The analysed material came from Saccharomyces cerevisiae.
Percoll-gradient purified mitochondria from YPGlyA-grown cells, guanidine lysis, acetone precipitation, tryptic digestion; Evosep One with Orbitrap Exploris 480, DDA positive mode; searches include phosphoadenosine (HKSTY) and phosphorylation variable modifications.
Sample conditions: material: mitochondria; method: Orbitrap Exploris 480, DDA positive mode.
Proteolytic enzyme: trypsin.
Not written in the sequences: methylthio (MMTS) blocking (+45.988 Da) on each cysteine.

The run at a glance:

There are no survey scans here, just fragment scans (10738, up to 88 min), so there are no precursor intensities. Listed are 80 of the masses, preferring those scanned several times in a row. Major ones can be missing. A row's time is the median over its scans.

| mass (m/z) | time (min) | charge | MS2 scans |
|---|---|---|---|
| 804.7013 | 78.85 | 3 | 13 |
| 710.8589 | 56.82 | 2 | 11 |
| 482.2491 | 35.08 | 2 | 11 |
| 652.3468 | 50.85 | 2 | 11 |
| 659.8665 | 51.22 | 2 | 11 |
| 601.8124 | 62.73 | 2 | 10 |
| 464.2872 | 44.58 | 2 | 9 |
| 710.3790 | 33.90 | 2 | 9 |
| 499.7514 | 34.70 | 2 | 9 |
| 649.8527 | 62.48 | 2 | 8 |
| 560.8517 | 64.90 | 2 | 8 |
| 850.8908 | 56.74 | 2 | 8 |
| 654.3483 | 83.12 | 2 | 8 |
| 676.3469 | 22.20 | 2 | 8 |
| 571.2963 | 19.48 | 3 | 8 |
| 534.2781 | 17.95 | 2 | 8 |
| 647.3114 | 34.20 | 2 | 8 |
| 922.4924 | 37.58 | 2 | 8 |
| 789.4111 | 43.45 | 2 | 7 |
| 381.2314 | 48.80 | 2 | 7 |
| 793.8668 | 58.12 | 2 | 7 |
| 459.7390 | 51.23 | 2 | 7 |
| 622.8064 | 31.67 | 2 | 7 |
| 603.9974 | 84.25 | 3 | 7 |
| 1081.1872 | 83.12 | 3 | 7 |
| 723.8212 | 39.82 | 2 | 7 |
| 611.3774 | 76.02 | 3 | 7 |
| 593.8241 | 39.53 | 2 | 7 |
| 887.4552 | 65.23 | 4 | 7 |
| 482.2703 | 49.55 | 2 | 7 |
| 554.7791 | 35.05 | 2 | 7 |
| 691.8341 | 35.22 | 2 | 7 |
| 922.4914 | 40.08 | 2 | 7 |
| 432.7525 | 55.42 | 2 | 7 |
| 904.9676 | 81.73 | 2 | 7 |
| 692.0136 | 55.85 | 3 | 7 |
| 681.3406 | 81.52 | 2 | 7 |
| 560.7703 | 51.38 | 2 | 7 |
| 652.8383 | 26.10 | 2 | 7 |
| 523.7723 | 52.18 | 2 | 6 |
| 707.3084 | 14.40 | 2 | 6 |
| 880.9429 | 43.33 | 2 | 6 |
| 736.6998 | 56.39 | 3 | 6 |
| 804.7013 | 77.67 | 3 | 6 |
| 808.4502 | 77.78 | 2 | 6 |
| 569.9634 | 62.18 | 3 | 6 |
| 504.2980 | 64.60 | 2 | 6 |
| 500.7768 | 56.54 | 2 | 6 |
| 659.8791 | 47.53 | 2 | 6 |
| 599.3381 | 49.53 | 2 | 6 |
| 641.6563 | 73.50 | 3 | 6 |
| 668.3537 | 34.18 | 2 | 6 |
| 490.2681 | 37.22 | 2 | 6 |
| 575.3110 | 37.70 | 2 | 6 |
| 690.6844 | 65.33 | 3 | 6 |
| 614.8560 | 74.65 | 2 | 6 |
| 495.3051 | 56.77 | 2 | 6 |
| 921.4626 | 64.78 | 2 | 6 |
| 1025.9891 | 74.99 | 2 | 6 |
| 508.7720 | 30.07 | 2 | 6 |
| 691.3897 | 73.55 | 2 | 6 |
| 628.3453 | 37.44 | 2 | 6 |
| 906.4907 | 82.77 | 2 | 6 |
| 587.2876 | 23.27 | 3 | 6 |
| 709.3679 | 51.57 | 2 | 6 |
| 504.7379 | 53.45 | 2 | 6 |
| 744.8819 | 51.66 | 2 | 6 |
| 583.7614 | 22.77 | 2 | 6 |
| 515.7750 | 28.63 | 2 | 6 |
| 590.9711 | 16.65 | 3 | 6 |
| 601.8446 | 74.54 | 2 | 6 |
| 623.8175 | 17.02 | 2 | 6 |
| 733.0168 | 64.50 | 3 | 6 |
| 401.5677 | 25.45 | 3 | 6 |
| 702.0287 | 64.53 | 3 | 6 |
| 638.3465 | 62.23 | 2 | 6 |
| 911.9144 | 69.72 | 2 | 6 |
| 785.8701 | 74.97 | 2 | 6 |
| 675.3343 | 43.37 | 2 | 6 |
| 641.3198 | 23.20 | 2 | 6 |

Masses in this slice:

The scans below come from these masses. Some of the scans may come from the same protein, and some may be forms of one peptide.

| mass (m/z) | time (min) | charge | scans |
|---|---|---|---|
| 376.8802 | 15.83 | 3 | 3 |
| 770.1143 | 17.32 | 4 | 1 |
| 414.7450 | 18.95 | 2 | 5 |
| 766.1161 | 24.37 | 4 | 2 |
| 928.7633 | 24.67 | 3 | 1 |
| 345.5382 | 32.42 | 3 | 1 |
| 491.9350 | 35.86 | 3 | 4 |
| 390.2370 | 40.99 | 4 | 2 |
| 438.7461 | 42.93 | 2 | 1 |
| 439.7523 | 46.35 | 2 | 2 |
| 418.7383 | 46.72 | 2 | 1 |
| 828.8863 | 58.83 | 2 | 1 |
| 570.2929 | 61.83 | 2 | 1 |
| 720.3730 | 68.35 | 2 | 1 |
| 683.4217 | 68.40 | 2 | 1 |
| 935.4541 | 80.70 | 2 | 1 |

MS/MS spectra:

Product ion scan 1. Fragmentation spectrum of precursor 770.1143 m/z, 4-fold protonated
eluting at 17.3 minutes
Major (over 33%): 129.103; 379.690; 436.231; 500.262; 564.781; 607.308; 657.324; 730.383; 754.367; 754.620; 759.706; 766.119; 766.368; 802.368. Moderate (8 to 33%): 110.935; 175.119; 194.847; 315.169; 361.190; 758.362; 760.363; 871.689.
Proposed peptides:
1) HRTPHEIQEANSVDM(ox)SALKDPQTDADR 0.90
Annotation: y1 175.119; y3 361.190; y7 802.368; b5^2+ 315.169; b6 758.362; b6^2+ 379.690; b7^2+ 436.231; b8^2+ 500.262; b9^2+ 564.781; b11^2+ 657.324

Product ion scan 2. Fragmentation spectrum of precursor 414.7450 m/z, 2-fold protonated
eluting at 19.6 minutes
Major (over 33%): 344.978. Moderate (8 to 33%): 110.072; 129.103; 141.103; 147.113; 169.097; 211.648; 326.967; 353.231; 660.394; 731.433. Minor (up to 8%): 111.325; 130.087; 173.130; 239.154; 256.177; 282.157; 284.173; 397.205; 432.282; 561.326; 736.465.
Proposed peptides:
1) PAVEVSVK 0.99
Annotation: y1 147.113; y4 432.282; y5 561.326; y6 660.394; y7 731.433; b2 169.097; b4 397.205; y1-H2O 129.103; y1-NH3 130.087; a2 141.103

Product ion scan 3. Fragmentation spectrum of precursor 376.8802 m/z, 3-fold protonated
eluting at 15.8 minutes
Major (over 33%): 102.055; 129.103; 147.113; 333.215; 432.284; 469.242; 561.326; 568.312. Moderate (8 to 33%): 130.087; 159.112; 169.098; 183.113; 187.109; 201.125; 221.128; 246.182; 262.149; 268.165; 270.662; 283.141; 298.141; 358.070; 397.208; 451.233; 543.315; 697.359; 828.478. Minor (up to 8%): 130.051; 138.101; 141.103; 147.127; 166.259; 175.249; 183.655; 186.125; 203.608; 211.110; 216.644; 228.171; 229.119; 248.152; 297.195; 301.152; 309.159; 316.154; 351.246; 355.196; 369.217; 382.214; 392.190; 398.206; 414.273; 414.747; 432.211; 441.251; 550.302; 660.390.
Against scan 2, the neutral mass is about 300.14 Da heavier. The peaks in common include that scan's y1, y4, y5 and y6. Shifted by that mass: that scan's b2 to 469.242 (b5 here), b4 to 697.359 (b7 here).
Proposed peptides:
1) DGKPAVEVSVK 0.99
Annotation: y1 147.113; y2 246.182; y3 333.215; y4 432.284; y4^2+ 216.644; y5 561.326; y6 660.390; y8^2+ 414.747; b3 301.152; b4 398.206; b5 469.242; b6 568.312; b7 697.359; y1-H2O 129.103; y1-NH3 130.087; y2-H2O 228.171; y4-H2O 414.273; y5-H2O 543.315; b3-H2O 283.141; b5-H2O 451.233; b6-H2O 550.302; a5 441.251; internal PA-CO 141.103; internal VS-CO 159.112; internal PA 169.098; internal GK 186.125; internal VS 187.109; internal VE-CO 201.125; internal VE-H2O 211.110; internal VE 229.119; internal PAV 268.165; internal KPA 297.195; internal EVS-H2O 298.141; internal EVS 316.154; internal PAVE 397.208; immonium E 102.055

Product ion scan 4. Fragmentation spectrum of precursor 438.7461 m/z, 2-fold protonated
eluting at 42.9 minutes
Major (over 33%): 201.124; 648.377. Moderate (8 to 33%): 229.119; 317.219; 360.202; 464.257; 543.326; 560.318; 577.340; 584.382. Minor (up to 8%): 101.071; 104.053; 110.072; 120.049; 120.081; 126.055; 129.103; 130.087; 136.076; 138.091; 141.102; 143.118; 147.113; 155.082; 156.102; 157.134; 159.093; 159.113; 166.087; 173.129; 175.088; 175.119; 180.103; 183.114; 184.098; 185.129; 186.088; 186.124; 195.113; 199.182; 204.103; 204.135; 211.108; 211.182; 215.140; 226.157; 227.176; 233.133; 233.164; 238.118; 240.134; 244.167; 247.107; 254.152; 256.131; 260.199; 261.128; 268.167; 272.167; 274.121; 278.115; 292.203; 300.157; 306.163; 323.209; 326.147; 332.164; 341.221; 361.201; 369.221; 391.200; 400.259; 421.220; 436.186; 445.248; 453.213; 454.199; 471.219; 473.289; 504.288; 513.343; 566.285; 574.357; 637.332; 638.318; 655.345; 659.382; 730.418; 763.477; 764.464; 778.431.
Proposed peptides:
1) DLALM(ox)LGK 0.99
Annotation: y1 147.113; y2 204.135; y3 317.219; y4 464.257; y5 577.340; y6 648.377; b2 229.119; b3 300.157; y1-H2O 129.103; y1-NH3 130.087; y2-H2O 186.124; y4-CH4SO 400.259; y5-CH4SO 513.343; y5-NH3 560.318; y6-CH4SO 584.382; b2-H2O 211.108; b6-H2O 655.345; a2 201.124; internal LA-CO 157.134; internal LA 185.129; internal LM(ox)-CO 233.133; internal LM(ox) 261.128; internal ALM(ox) 332.164; internal LALM(ox) 445.248; immonium M 104.053

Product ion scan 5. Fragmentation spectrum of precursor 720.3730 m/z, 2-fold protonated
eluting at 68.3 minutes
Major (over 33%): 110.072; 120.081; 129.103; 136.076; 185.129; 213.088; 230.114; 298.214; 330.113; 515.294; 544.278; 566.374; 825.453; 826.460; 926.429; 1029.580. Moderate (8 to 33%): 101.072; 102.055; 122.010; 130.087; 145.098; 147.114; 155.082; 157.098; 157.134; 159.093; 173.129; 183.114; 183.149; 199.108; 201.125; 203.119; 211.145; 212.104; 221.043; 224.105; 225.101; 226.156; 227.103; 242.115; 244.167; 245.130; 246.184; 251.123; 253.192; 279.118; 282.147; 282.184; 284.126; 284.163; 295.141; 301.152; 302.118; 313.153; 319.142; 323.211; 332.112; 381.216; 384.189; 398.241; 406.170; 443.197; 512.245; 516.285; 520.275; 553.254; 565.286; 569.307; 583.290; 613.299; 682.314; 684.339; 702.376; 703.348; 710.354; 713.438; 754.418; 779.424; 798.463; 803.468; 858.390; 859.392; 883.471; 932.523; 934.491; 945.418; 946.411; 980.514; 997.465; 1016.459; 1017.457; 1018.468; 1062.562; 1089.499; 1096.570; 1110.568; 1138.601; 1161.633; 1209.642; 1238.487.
Proposed peptides:
1) FMVGAMGLLSSAGAK 0.85
Annotation: y1 147.114; y6 520.275; y9 803.468; y12 1062.562; y13 1161.633; b2 279.118; y1-H2O 129.103; y1-NH3 130.087; y2-NH3 201.125; a2 251.123; immonium F 120.081

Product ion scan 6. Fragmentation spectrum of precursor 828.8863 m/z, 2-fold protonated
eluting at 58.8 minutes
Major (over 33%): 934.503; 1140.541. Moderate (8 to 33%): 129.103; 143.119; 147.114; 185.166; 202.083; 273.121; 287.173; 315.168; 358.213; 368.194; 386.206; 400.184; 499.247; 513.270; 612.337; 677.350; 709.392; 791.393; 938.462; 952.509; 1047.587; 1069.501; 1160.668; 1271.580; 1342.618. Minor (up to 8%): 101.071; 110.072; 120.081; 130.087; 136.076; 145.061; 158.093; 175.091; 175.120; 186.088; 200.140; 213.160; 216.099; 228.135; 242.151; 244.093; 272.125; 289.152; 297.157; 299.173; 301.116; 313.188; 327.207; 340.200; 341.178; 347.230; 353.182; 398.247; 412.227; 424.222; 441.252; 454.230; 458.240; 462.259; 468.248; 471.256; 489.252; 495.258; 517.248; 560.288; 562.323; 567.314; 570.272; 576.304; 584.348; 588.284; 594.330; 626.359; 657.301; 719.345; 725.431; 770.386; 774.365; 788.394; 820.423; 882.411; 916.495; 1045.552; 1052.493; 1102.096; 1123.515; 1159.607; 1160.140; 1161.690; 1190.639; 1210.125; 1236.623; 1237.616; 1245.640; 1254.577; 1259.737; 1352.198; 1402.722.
Proposed peptides:
1) SGGIAMAMFNTNDSIK 0.99
Annotation: y1 147.114; y3 347.230; y4 462.259; y5 576.304; y6 677.350; y7 791.393; y8 938.462; y9 1069.501; y10 1140.541; y11 1271.580; y12 1342.618; b2 145.061; b3 202.083; b4 315.168; b5 386.206; b6 517.248; b7 588.284; y1-H2O 129.103; y1-NH3 130.087; y7-NH3 774.365; y10-NH3 1123.515; y13-H2O^2+ 719.345; b4-H2O 297.157; b5-H2O 368.194; b7-H2O 570.272; a4 287.173; a5 358.213; a6 489.252; a7 560.288; internal GGI 228.135; internal GIA 242.151; internal GGIA 299.173; immonium F 120.081

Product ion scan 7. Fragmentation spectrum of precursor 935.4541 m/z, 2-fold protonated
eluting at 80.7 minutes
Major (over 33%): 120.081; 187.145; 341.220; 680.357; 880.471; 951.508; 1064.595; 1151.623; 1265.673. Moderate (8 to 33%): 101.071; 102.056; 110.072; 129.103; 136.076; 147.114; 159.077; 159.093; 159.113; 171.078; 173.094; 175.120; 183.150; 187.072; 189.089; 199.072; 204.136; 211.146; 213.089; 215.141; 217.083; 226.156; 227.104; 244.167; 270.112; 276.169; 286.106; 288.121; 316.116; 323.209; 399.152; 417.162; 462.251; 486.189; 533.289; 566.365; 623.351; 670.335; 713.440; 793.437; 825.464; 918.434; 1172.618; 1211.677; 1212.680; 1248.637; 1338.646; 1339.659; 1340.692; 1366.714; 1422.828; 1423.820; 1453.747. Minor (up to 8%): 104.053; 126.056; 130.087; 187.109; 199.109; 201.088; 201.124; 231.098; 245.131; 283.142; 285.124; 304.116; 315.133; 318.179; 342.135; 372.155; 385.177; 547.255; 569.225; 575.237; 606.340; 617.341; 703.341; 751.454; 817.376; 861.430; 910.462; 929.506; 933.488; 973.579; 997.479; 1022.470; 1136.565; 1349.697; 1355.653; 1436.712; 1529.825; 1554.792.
Proposed peptides:
1) GEETSTNSIASIFAWTR 0.99
Annotation: y1 175.120; y2 276.169; y3 462.251; y4 533.289; y5 680.357; y6 793.437; y7 880.471; y8 951.508; y9 1064.595; y10 1151.623; y11 1265.673; y12 1366.714; y13 1453.747; y14 1554.792; b2 187.072; b3 316.116; b4 417.162; y8-H2O 933.488; y11-NH3 1248.637; y12-NH3 1349.697; y13-NH3 1436.712; b4-H2O 399.152; b5-H2O 486.189; a2 159.077; a3 288.121; internal TS-H2O 171.078; internal TS 189.089; internal SI 201.124; internal ET-H2O 213.089; internal ET 231.098; immonium E 102.056; immonium F 120.081; immonium W 159.093

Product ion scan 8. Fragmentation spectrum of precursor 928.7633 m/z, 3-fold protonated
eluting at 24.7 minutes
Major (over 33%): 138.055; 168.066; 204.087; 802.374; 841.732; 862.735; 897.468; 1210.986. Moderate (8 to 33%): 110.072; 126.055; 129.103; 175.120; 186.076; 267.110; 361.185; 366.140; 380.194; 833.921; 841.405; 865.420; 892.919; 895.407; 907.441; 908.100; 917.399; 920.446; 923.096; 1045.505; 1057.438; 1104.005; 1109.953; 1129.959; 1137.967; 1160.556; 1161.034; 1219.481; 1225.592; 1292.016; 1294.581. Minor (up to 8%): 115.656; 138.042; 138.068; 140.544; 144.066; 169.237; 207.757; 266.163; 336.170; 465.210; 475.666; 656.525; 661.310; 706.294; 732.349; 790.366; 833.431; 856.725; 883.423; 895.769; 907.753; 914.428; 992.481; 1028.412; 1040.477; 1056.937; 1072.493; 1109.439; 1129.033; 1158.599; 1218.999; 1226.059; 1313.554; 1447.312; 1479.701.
Relative to scan 1, the neutral mass is about 293.16 Da lighter. The peaks in common include that scan's y1, y3 and y7. Shifted by that mass: scan 1's b6 to 465.210 (b4 here).
Proposed peptides:
1) TPHEIQEANSVDM(ox)SALKDPQTDADR 0.90
Annotation: y1 175.120; y3 361.185; y7 802.374; y8 917.399; y9 1045.505; y10 1158.599; y13^2+ 732.349; y20^2+ 1104.005; y21^2+ 1160.556; y23^3+ 862.735; b3 336.170; b4 465.210; b12^2+ 661.310; b19^2+ 1040.477; precursor-CH4SO^3+ 907.441; precursor-NH3^3+ 923.096; immonium H 110.072

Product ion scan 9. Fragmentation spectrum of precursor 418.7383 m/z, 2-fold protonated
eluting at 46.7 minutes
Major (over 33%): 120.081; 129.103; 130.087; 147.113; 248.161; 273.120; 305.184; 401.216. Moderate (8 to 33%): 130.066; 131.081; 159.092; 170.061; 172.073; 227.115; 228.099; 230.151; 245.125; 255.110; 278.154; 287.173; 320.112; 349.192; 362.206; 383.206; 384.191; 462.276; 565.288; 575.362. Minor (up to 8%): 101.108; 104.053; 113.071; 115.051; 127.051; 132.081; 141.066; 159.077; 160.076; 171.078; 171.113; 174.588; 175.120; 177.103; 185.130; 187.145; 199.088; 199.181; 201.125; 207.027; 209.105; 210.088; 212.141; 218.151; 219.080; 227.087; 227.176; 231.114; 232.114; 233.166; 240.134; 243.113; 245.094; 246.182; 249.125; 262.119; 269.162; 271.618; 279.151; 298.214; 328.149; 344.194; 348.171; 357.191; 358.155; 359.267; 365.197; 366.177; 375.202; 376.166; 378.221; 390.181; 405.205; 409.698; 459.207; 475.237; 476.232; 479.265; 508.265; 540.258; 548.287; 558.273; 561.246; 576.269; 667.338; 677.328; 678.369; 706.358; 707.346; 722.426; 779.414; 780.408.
Proposed peptides:
1) GGFIIAMK 0.99
Annotation: y1 147.113; y2 278.154; y3 349.192; y4 462.276; y5 575.362; y6 722.426; b2 115.051; b3 262.119; b4 375.202; y1-H2O 129.103; y1-NH3 130.087; b4-H2O 357.191; internal IIA 298.214; immonium K 101.108; immonium M 104.053; immonium F 120.081

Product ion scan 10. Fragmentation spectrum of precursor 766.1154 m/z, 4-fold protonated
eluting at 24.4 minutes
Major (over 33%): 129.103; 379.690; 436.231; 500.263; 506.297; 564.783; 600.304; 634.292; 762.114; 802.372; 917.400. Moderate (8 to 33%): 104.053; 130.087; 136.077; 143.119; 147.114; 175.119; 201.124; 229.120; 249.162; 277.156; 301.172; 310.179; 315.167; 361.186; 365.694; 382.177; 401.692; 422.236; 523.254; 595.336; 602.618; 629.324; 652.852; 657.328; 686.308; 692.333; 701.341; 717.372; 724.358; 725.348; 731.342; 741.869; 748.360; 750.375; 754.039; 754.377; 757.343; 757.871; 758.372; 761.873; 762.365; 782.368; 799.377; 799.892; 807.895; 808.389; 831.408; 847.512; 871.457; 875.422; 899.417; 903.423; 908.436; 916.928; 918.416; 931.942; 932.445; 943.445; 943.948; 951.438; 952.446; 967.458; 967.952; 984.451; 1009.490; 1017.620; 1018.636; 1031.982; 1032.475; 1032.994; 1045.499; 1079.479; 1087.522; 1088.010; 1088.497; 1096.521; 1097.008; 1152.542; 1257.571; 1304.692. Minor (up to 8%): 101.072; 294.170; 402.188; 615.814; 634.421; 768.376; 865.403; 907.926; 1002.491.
Relative to scan 1, the neutral mass is about 16.00 Da lighter. The peaks in common include scan 1's b6^2+, b7^2+, b8^2+, b9^2+, b11^2+, y1, y3 and y7.
Proposed peptides:
1) HRTPHEIQEANSVDMSALKDPQTDADR 0.99
Annotation: y1 175.119; y3 361.186; y7 802.372; y7^2+ 401.692; y8 917.400; y9 1045.499; y9^2+ 523.254; y13^2+ 724.358; y15^2+ 831.408; y17^2+ 931.942; y18^2+ 967.458; y19^2+ 1031.982; y21^2+ 1152.542; b2 294.170; b5 629.324; b5^2+ 315.167; b6 758.372; b6^2+ 379.690; b7 871.457; b7^2+ 436.231; b8^2+ 500.263; b9^2+ 564.783; b10^2+ 600.304; b11^2+ 657.328; b13^2+ 750.375; b14^2+ 807.895; b16^2+ 916.928; b17^2+ 952.446; b20^3+ 754.039; b12-NH3^2+ 692.333; b13-NH3^2+ 741.869; b14-NH3^2+ 799.377; b16-H2O^2+ 907.926; b17-H2O^2+ 943.445; b17-NH3^2+ 943.948; precursor-NH3^4+ 761.873; immonium Q 101.072; immonium M 104.053; b20^3+ 13C 754.377; y17^2+ 13C 932.445; y18^2+ 13C 967.952

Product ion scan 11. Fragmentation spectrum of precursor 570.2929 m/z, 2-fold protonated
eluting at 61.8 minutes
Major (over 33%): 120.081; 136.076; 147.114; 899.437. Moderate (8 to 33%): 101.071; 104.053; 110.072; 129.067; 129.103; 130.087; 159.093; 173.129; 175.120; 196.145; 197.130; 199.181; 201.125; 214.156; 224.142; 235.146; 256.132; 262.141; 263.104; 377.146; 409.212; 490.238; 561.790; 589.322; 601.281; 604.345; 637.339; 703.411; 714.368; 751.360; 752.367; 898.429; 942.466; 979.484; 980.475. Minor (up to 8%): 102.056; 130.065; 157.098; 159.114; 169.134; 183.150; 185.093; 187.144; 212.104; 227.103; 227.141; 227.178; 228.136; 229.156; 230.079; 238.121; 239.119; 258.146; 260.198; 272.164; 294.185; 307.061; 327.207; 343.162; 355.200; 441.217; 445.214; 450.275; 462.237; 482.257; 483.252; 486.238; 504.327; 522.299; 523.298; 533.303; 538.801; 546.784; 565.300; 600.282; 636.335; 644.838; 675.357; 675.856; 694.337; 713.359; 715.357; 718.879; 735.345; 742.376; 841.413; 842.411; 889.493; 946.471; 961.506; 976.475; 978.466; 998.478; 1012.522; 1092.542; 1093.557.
Proposed peptides:
1) QIFDNLFDK 0.99
Annotation: y1 147.114; y2 262.141; y3 409.212; y4 522.299; y5 636.335; y6 751.360; y7 898.429; y1-H2O 129.103; y1-NH3 130.087; b2-H2O 224.142; b4-H2O 486.238; b5-H2O 600.282; b6-H2O 713.359; a1 101.071; a2 214.156; internal DNL 343.162; internal FDN 377.146; immonium F 120.081
Further peaks fit a co-eluting peptide: VYPSAVLHFEDFGVK (3+, m/z 569.96): y4 450.275; y5 565.300; y7 841.413; y8 978.466

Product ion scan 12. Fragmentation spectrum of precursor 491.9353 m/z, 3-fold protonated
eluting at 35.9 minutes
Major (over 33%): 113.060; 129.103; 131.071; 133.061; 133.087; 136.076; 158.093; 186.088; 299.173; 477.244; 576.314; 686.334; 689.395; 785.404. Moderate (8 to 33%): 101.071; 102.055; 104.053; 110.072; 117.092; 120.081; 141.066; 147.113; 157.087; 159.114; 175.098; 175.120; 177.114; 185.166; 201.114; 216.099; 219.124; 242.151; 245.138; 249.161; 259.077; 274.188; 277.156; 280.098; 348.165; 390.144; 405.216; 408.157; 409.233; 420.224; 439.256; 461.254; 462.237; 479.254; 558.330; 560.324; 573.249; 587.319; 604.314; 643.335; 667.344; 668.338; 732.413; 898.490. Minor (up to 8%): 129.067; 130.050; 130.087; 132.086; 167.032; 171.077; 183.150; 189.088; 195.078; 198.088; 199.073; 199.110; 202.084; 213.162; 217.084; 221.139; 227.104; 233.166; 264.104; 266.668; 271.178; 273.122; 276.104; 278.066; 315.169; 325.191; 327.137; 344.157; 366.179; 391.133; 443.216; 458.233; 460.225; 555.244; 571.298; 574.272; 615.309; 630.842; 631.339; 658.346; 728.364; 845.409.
Proposed peptides:
1) KDVDDIVLVGGSTR 0.95
Annotation: y1 175.120; y4 420.224; y5 477.244; y6 576.314; y7 689.395; b4 458.233; b5 573.249; b6 686.334; b7 785.404; b8 898.490; y1-NH3 158.093; b2-NH3 227.104; b3-H2O 325.191; b5-H2O 555.244; b6-H2O 668.338; a6 658.346; internal GGS 202.084; internal VDDI 443.216

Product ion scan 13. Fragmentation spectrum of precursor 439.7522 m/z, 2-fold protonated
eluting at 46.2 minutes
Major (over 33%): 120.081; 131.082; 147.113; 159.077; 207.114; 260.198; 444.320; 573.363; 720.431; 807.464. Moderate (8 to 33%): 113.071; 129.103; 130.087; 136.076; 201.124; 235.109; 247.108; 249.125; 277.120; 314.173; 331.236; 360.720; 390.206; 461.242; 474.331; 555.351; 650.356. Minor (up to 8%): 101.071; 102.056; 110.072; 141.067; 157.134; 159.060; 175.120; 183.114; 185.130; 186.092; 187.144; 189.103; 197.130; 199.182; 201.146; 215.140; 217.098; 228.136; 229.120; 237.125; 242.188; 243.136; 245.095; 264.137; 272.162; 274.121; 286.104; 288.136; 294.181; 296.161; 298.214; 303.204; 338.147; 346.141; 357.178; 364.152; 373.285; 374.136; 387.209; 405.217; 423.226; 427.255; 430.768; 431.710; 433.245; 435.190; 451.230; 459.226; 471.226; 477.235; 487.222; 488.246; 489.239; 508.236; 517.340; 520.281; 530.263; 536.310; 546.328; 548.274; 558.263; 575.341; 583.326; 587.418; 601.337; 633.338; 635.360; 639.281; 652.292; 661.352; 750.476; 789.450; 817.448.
Proposed peptides:
1) ASFELALK 0.99
Annotation: y1 147.113; y2 260.198; y3 331.236; y4 444.320; y5 573.363; y6 720.431; y6^2+ 360.720; y7 807.464; b2 159.077; b4 435.190; b5 548.274; y1-H2O 129.103; y1-NH3 130.087; y2-H2O 242.188; y5-H2O 555.351; y7-H2O 789.450; b2-H2O 141.067; b3-H2O 288.136; b5-H2O 530.263; a2 131.082; a5 520.281; internal LA-CO 157.134; internal LA 185.130; internal SF-CO 207.114; internal EL-CO 215.140; internal SF-H2O 217.098; internal SF 235.109; internal EL 243.136; internal FE-CO 249.125; internal FE 277.120; internal ELA-H2O 296.161; internal LAL 298.214; internal ELA 314.173; internal SFE-H2O 346.141; internal SFE 364.152; internal FEL 390.206; internal ELAL 427.255; internal FELA 461.242; internal SFEL 477.235; immonium E 102.056; immonium F 120.081

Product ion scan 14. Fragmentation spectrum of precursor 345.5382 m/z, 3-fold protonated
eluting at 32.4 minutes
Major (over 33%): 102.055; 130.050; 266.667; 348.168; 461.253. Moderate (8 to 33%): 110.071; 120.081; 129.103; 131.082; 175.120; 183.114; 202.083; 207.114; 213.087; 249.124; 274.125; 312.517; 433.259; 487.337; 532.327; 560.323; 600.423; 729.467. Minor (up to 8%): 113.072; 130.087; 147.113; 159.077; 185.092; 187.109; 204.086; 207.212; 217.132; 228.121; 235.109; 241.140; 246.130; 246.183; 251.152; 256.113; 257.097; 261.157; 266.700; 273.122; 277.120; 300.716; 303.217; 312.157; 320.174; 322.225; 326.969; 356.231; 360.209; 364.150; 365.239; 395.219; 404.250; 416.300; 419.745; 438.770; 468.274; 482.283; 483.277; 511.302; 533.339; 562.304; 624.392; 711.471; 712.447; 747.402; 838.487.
Relative to scan 13, the neutral mass is about 156.10 Da heavier. Shared peaks include that scan's b2. Moved by the same mass: scan 13's y1 to 303.217 (y2 here), y2 to 416.300 (y3 here), y3 to 487.337 (y4 here), y4 to 600.423 (y5 here), y5 to 729.467 (y6 here).
Proposed peptides:
1) ASFELALKR 0.99
Annotation: y1 175.120; y2 303.217; y3 416.300; y4 487.337; y5 600.423; y5^2+ 300.716; y6 729.467; y6^2+ 365.239; y7^2+ 438.770; y8^2+ 482.283; b2 159.077; y6-NH3 712.447; y6-H2O^2+ 356.231; a2 131.082; immonium E 102.055; immonium F 120.081

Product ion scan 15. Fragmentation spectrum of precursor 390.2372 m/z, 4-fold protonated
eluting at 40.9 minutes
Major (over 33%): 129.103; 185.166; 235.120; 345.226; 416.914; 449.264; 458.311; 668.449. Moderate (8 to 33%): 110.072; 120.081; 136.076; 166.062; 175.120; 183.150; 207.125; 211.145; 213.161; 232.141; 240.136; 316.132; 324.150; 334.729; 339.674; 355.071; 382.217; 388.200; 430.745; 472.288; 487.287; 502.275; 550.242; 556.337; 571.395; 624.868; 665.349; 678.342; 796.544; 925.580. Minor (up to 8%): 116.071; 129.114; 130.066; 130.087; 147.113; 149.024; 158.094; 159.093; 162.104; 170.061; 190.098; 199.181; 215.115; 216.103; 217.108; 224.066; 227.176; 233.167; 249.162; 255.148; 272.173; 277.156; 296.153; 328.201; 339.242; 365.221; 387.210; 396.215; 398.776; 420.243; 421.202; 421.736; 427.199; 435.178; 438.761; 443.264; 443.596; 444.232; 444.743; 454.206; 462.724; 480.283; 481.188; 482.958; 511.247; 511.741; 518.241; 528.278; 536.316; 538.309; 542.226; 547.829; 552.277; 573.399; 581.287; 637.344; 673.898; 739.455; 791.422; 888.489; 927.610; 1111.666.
Proposed peptides:
1) LVPHWEKPIIIGR 0.99
Annotation: y1 175.120; y2 232.141; y3 345.226; y4 458.311; y5 571.395; y6 668.449; y6^2+ 334.729; y7 796.544; y7^2+ 398.776; y8 925.580; y9 1111.666; y9^2+ 556.337; y10^2+ 624.868; y10^3+ 416.914; y11^3+ 449.264; b2 213.161; y1-NH3 158.094; y2-NH3 215.115; y3-NH3 328.201; y9-NH3^2+ 547.829; a2 185.166; internal PI-CO 183.150; internal II-CO 199.181; internal PH-CO 207.125; internal PI 211.145; internal II 227.176; internal PH 235.120; internal HW-CO 296.153; internal WE 316.132; internal HW 324.150; internal KPI 339.242; internal PHW 421.202; internal PHWE 550.242; internal HWEK 581.287; internal PHWEK 678.342; immonium H 110.072; immonium R 129.114; immonium W 159.093

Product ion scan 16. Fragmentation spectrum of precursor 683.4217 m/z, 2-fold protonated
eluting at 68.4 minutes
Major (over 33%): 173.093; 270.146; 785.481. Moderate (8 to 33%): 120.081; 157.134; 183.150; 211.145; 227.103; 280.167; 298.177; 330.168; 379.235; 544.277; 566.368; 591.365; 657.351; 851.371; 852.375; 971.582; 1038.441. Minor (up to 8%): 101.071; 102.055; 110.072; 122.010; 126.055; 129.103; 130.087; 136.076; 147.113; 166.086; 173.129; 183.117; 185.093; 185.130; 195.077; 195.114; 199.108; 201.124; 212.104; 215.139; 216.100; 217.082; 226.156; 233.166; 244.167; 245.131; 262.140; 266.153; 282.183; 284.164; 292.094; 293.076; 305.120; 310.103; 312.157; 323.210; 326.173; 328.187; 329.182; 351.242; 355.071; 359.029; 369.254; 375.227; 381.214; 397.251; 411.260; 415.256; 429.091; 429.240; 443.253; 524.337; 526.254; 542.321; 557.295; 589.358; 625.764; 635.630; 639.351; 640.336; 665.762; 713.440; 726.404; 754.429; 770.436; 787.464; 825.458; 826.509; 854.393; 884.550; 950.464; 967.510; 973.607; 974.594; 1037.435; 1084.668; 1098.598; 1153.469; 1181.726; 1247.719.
Proposed peptides:
1) ALPLSVPVTIIDK 0.99
Annotation: y1 147.113; y2 262.140; y3 375.227; y5 589.358; y7 785.481; y8 884.550; y9 971.582; y10 1084.668; y11 1181.726; y11^2+ 591.365; b2 185.130; b3 282.183; y1-H2O 129.103; y1-NH3 130.087; b10-H2O 973.607; a2 157.134

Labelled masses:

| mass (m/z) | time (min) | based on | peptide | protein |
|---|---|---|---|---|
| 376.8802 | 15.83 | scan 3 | DGKPAVEVSVK | KAR2 |
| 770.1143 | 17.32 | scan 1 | HRTPHEIQEANSVDM(ox)SALKDPQTDADR | RIP1 |
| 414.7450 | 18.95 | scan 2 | PAVEVSVK | KAR2 |
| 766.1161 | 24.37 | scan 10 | HRTPHEIQEANSVDMSALKDPQTDADR | RIP1 |
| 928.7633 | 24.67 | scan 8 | TPHEIQEANSVDM(ox)SALKDPQTDADR | RIP1 |
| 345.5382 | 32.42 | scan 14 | ASFELALKR | IDP3 |
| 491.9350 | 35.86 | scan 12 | KDVDDIVLVGGSTR | KAR2 |
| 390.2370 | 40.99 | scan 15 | LVPHWEKPIIIGR | IDP3 |
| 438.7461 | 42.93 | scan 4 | DLALM(ox)LGK | IDP3 |
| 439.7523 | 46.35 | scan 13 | ASFELALK | IDP3 |
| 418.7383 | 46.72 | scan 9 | GGFIIAMK | IDP3 |
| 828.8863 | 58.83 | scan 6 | SGGIAMAMFNTNDSIK | IDP3 |
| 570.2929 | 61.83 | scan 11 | QIFDNLFDK | IDP3 |
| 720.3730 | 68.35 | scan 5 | FMVGAMGLLSSAGAK | RIP1 |
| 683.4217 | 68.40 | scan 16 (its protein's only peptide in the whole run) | ALPLSVPVTIIDK | SEG2 (rests on one peptide) |
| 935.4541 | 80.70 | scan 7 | GEETSTNSIASIFAWTR | IDP3 |

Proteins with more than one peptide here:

- Scans 1, 5, 8 and 10: 3 peptides of Cytochrome b-c1 complex subunit Rieske, mitochondrial (RIP1, P08067). These scans cover residues 58-72 and 120-146 of its 215 residues.
- Scans 2, 3 and 12: 3 peptides of Endoplasmic reticulum chaperone BiP (KAR2, P16474). These scans cover residues 144-154 and 374-387 of its 682 residues.
- Scans 4, 6, 7, 9, 11, 13, 14 and 15: 8 peptides of Isocitrate dehydrogenase [NADP] (IDP3, P53982). These scans cover residues 120-132, 175-190, 195-203, 225-233, 263-270, 322-338 and 376-383 of its 420 residues.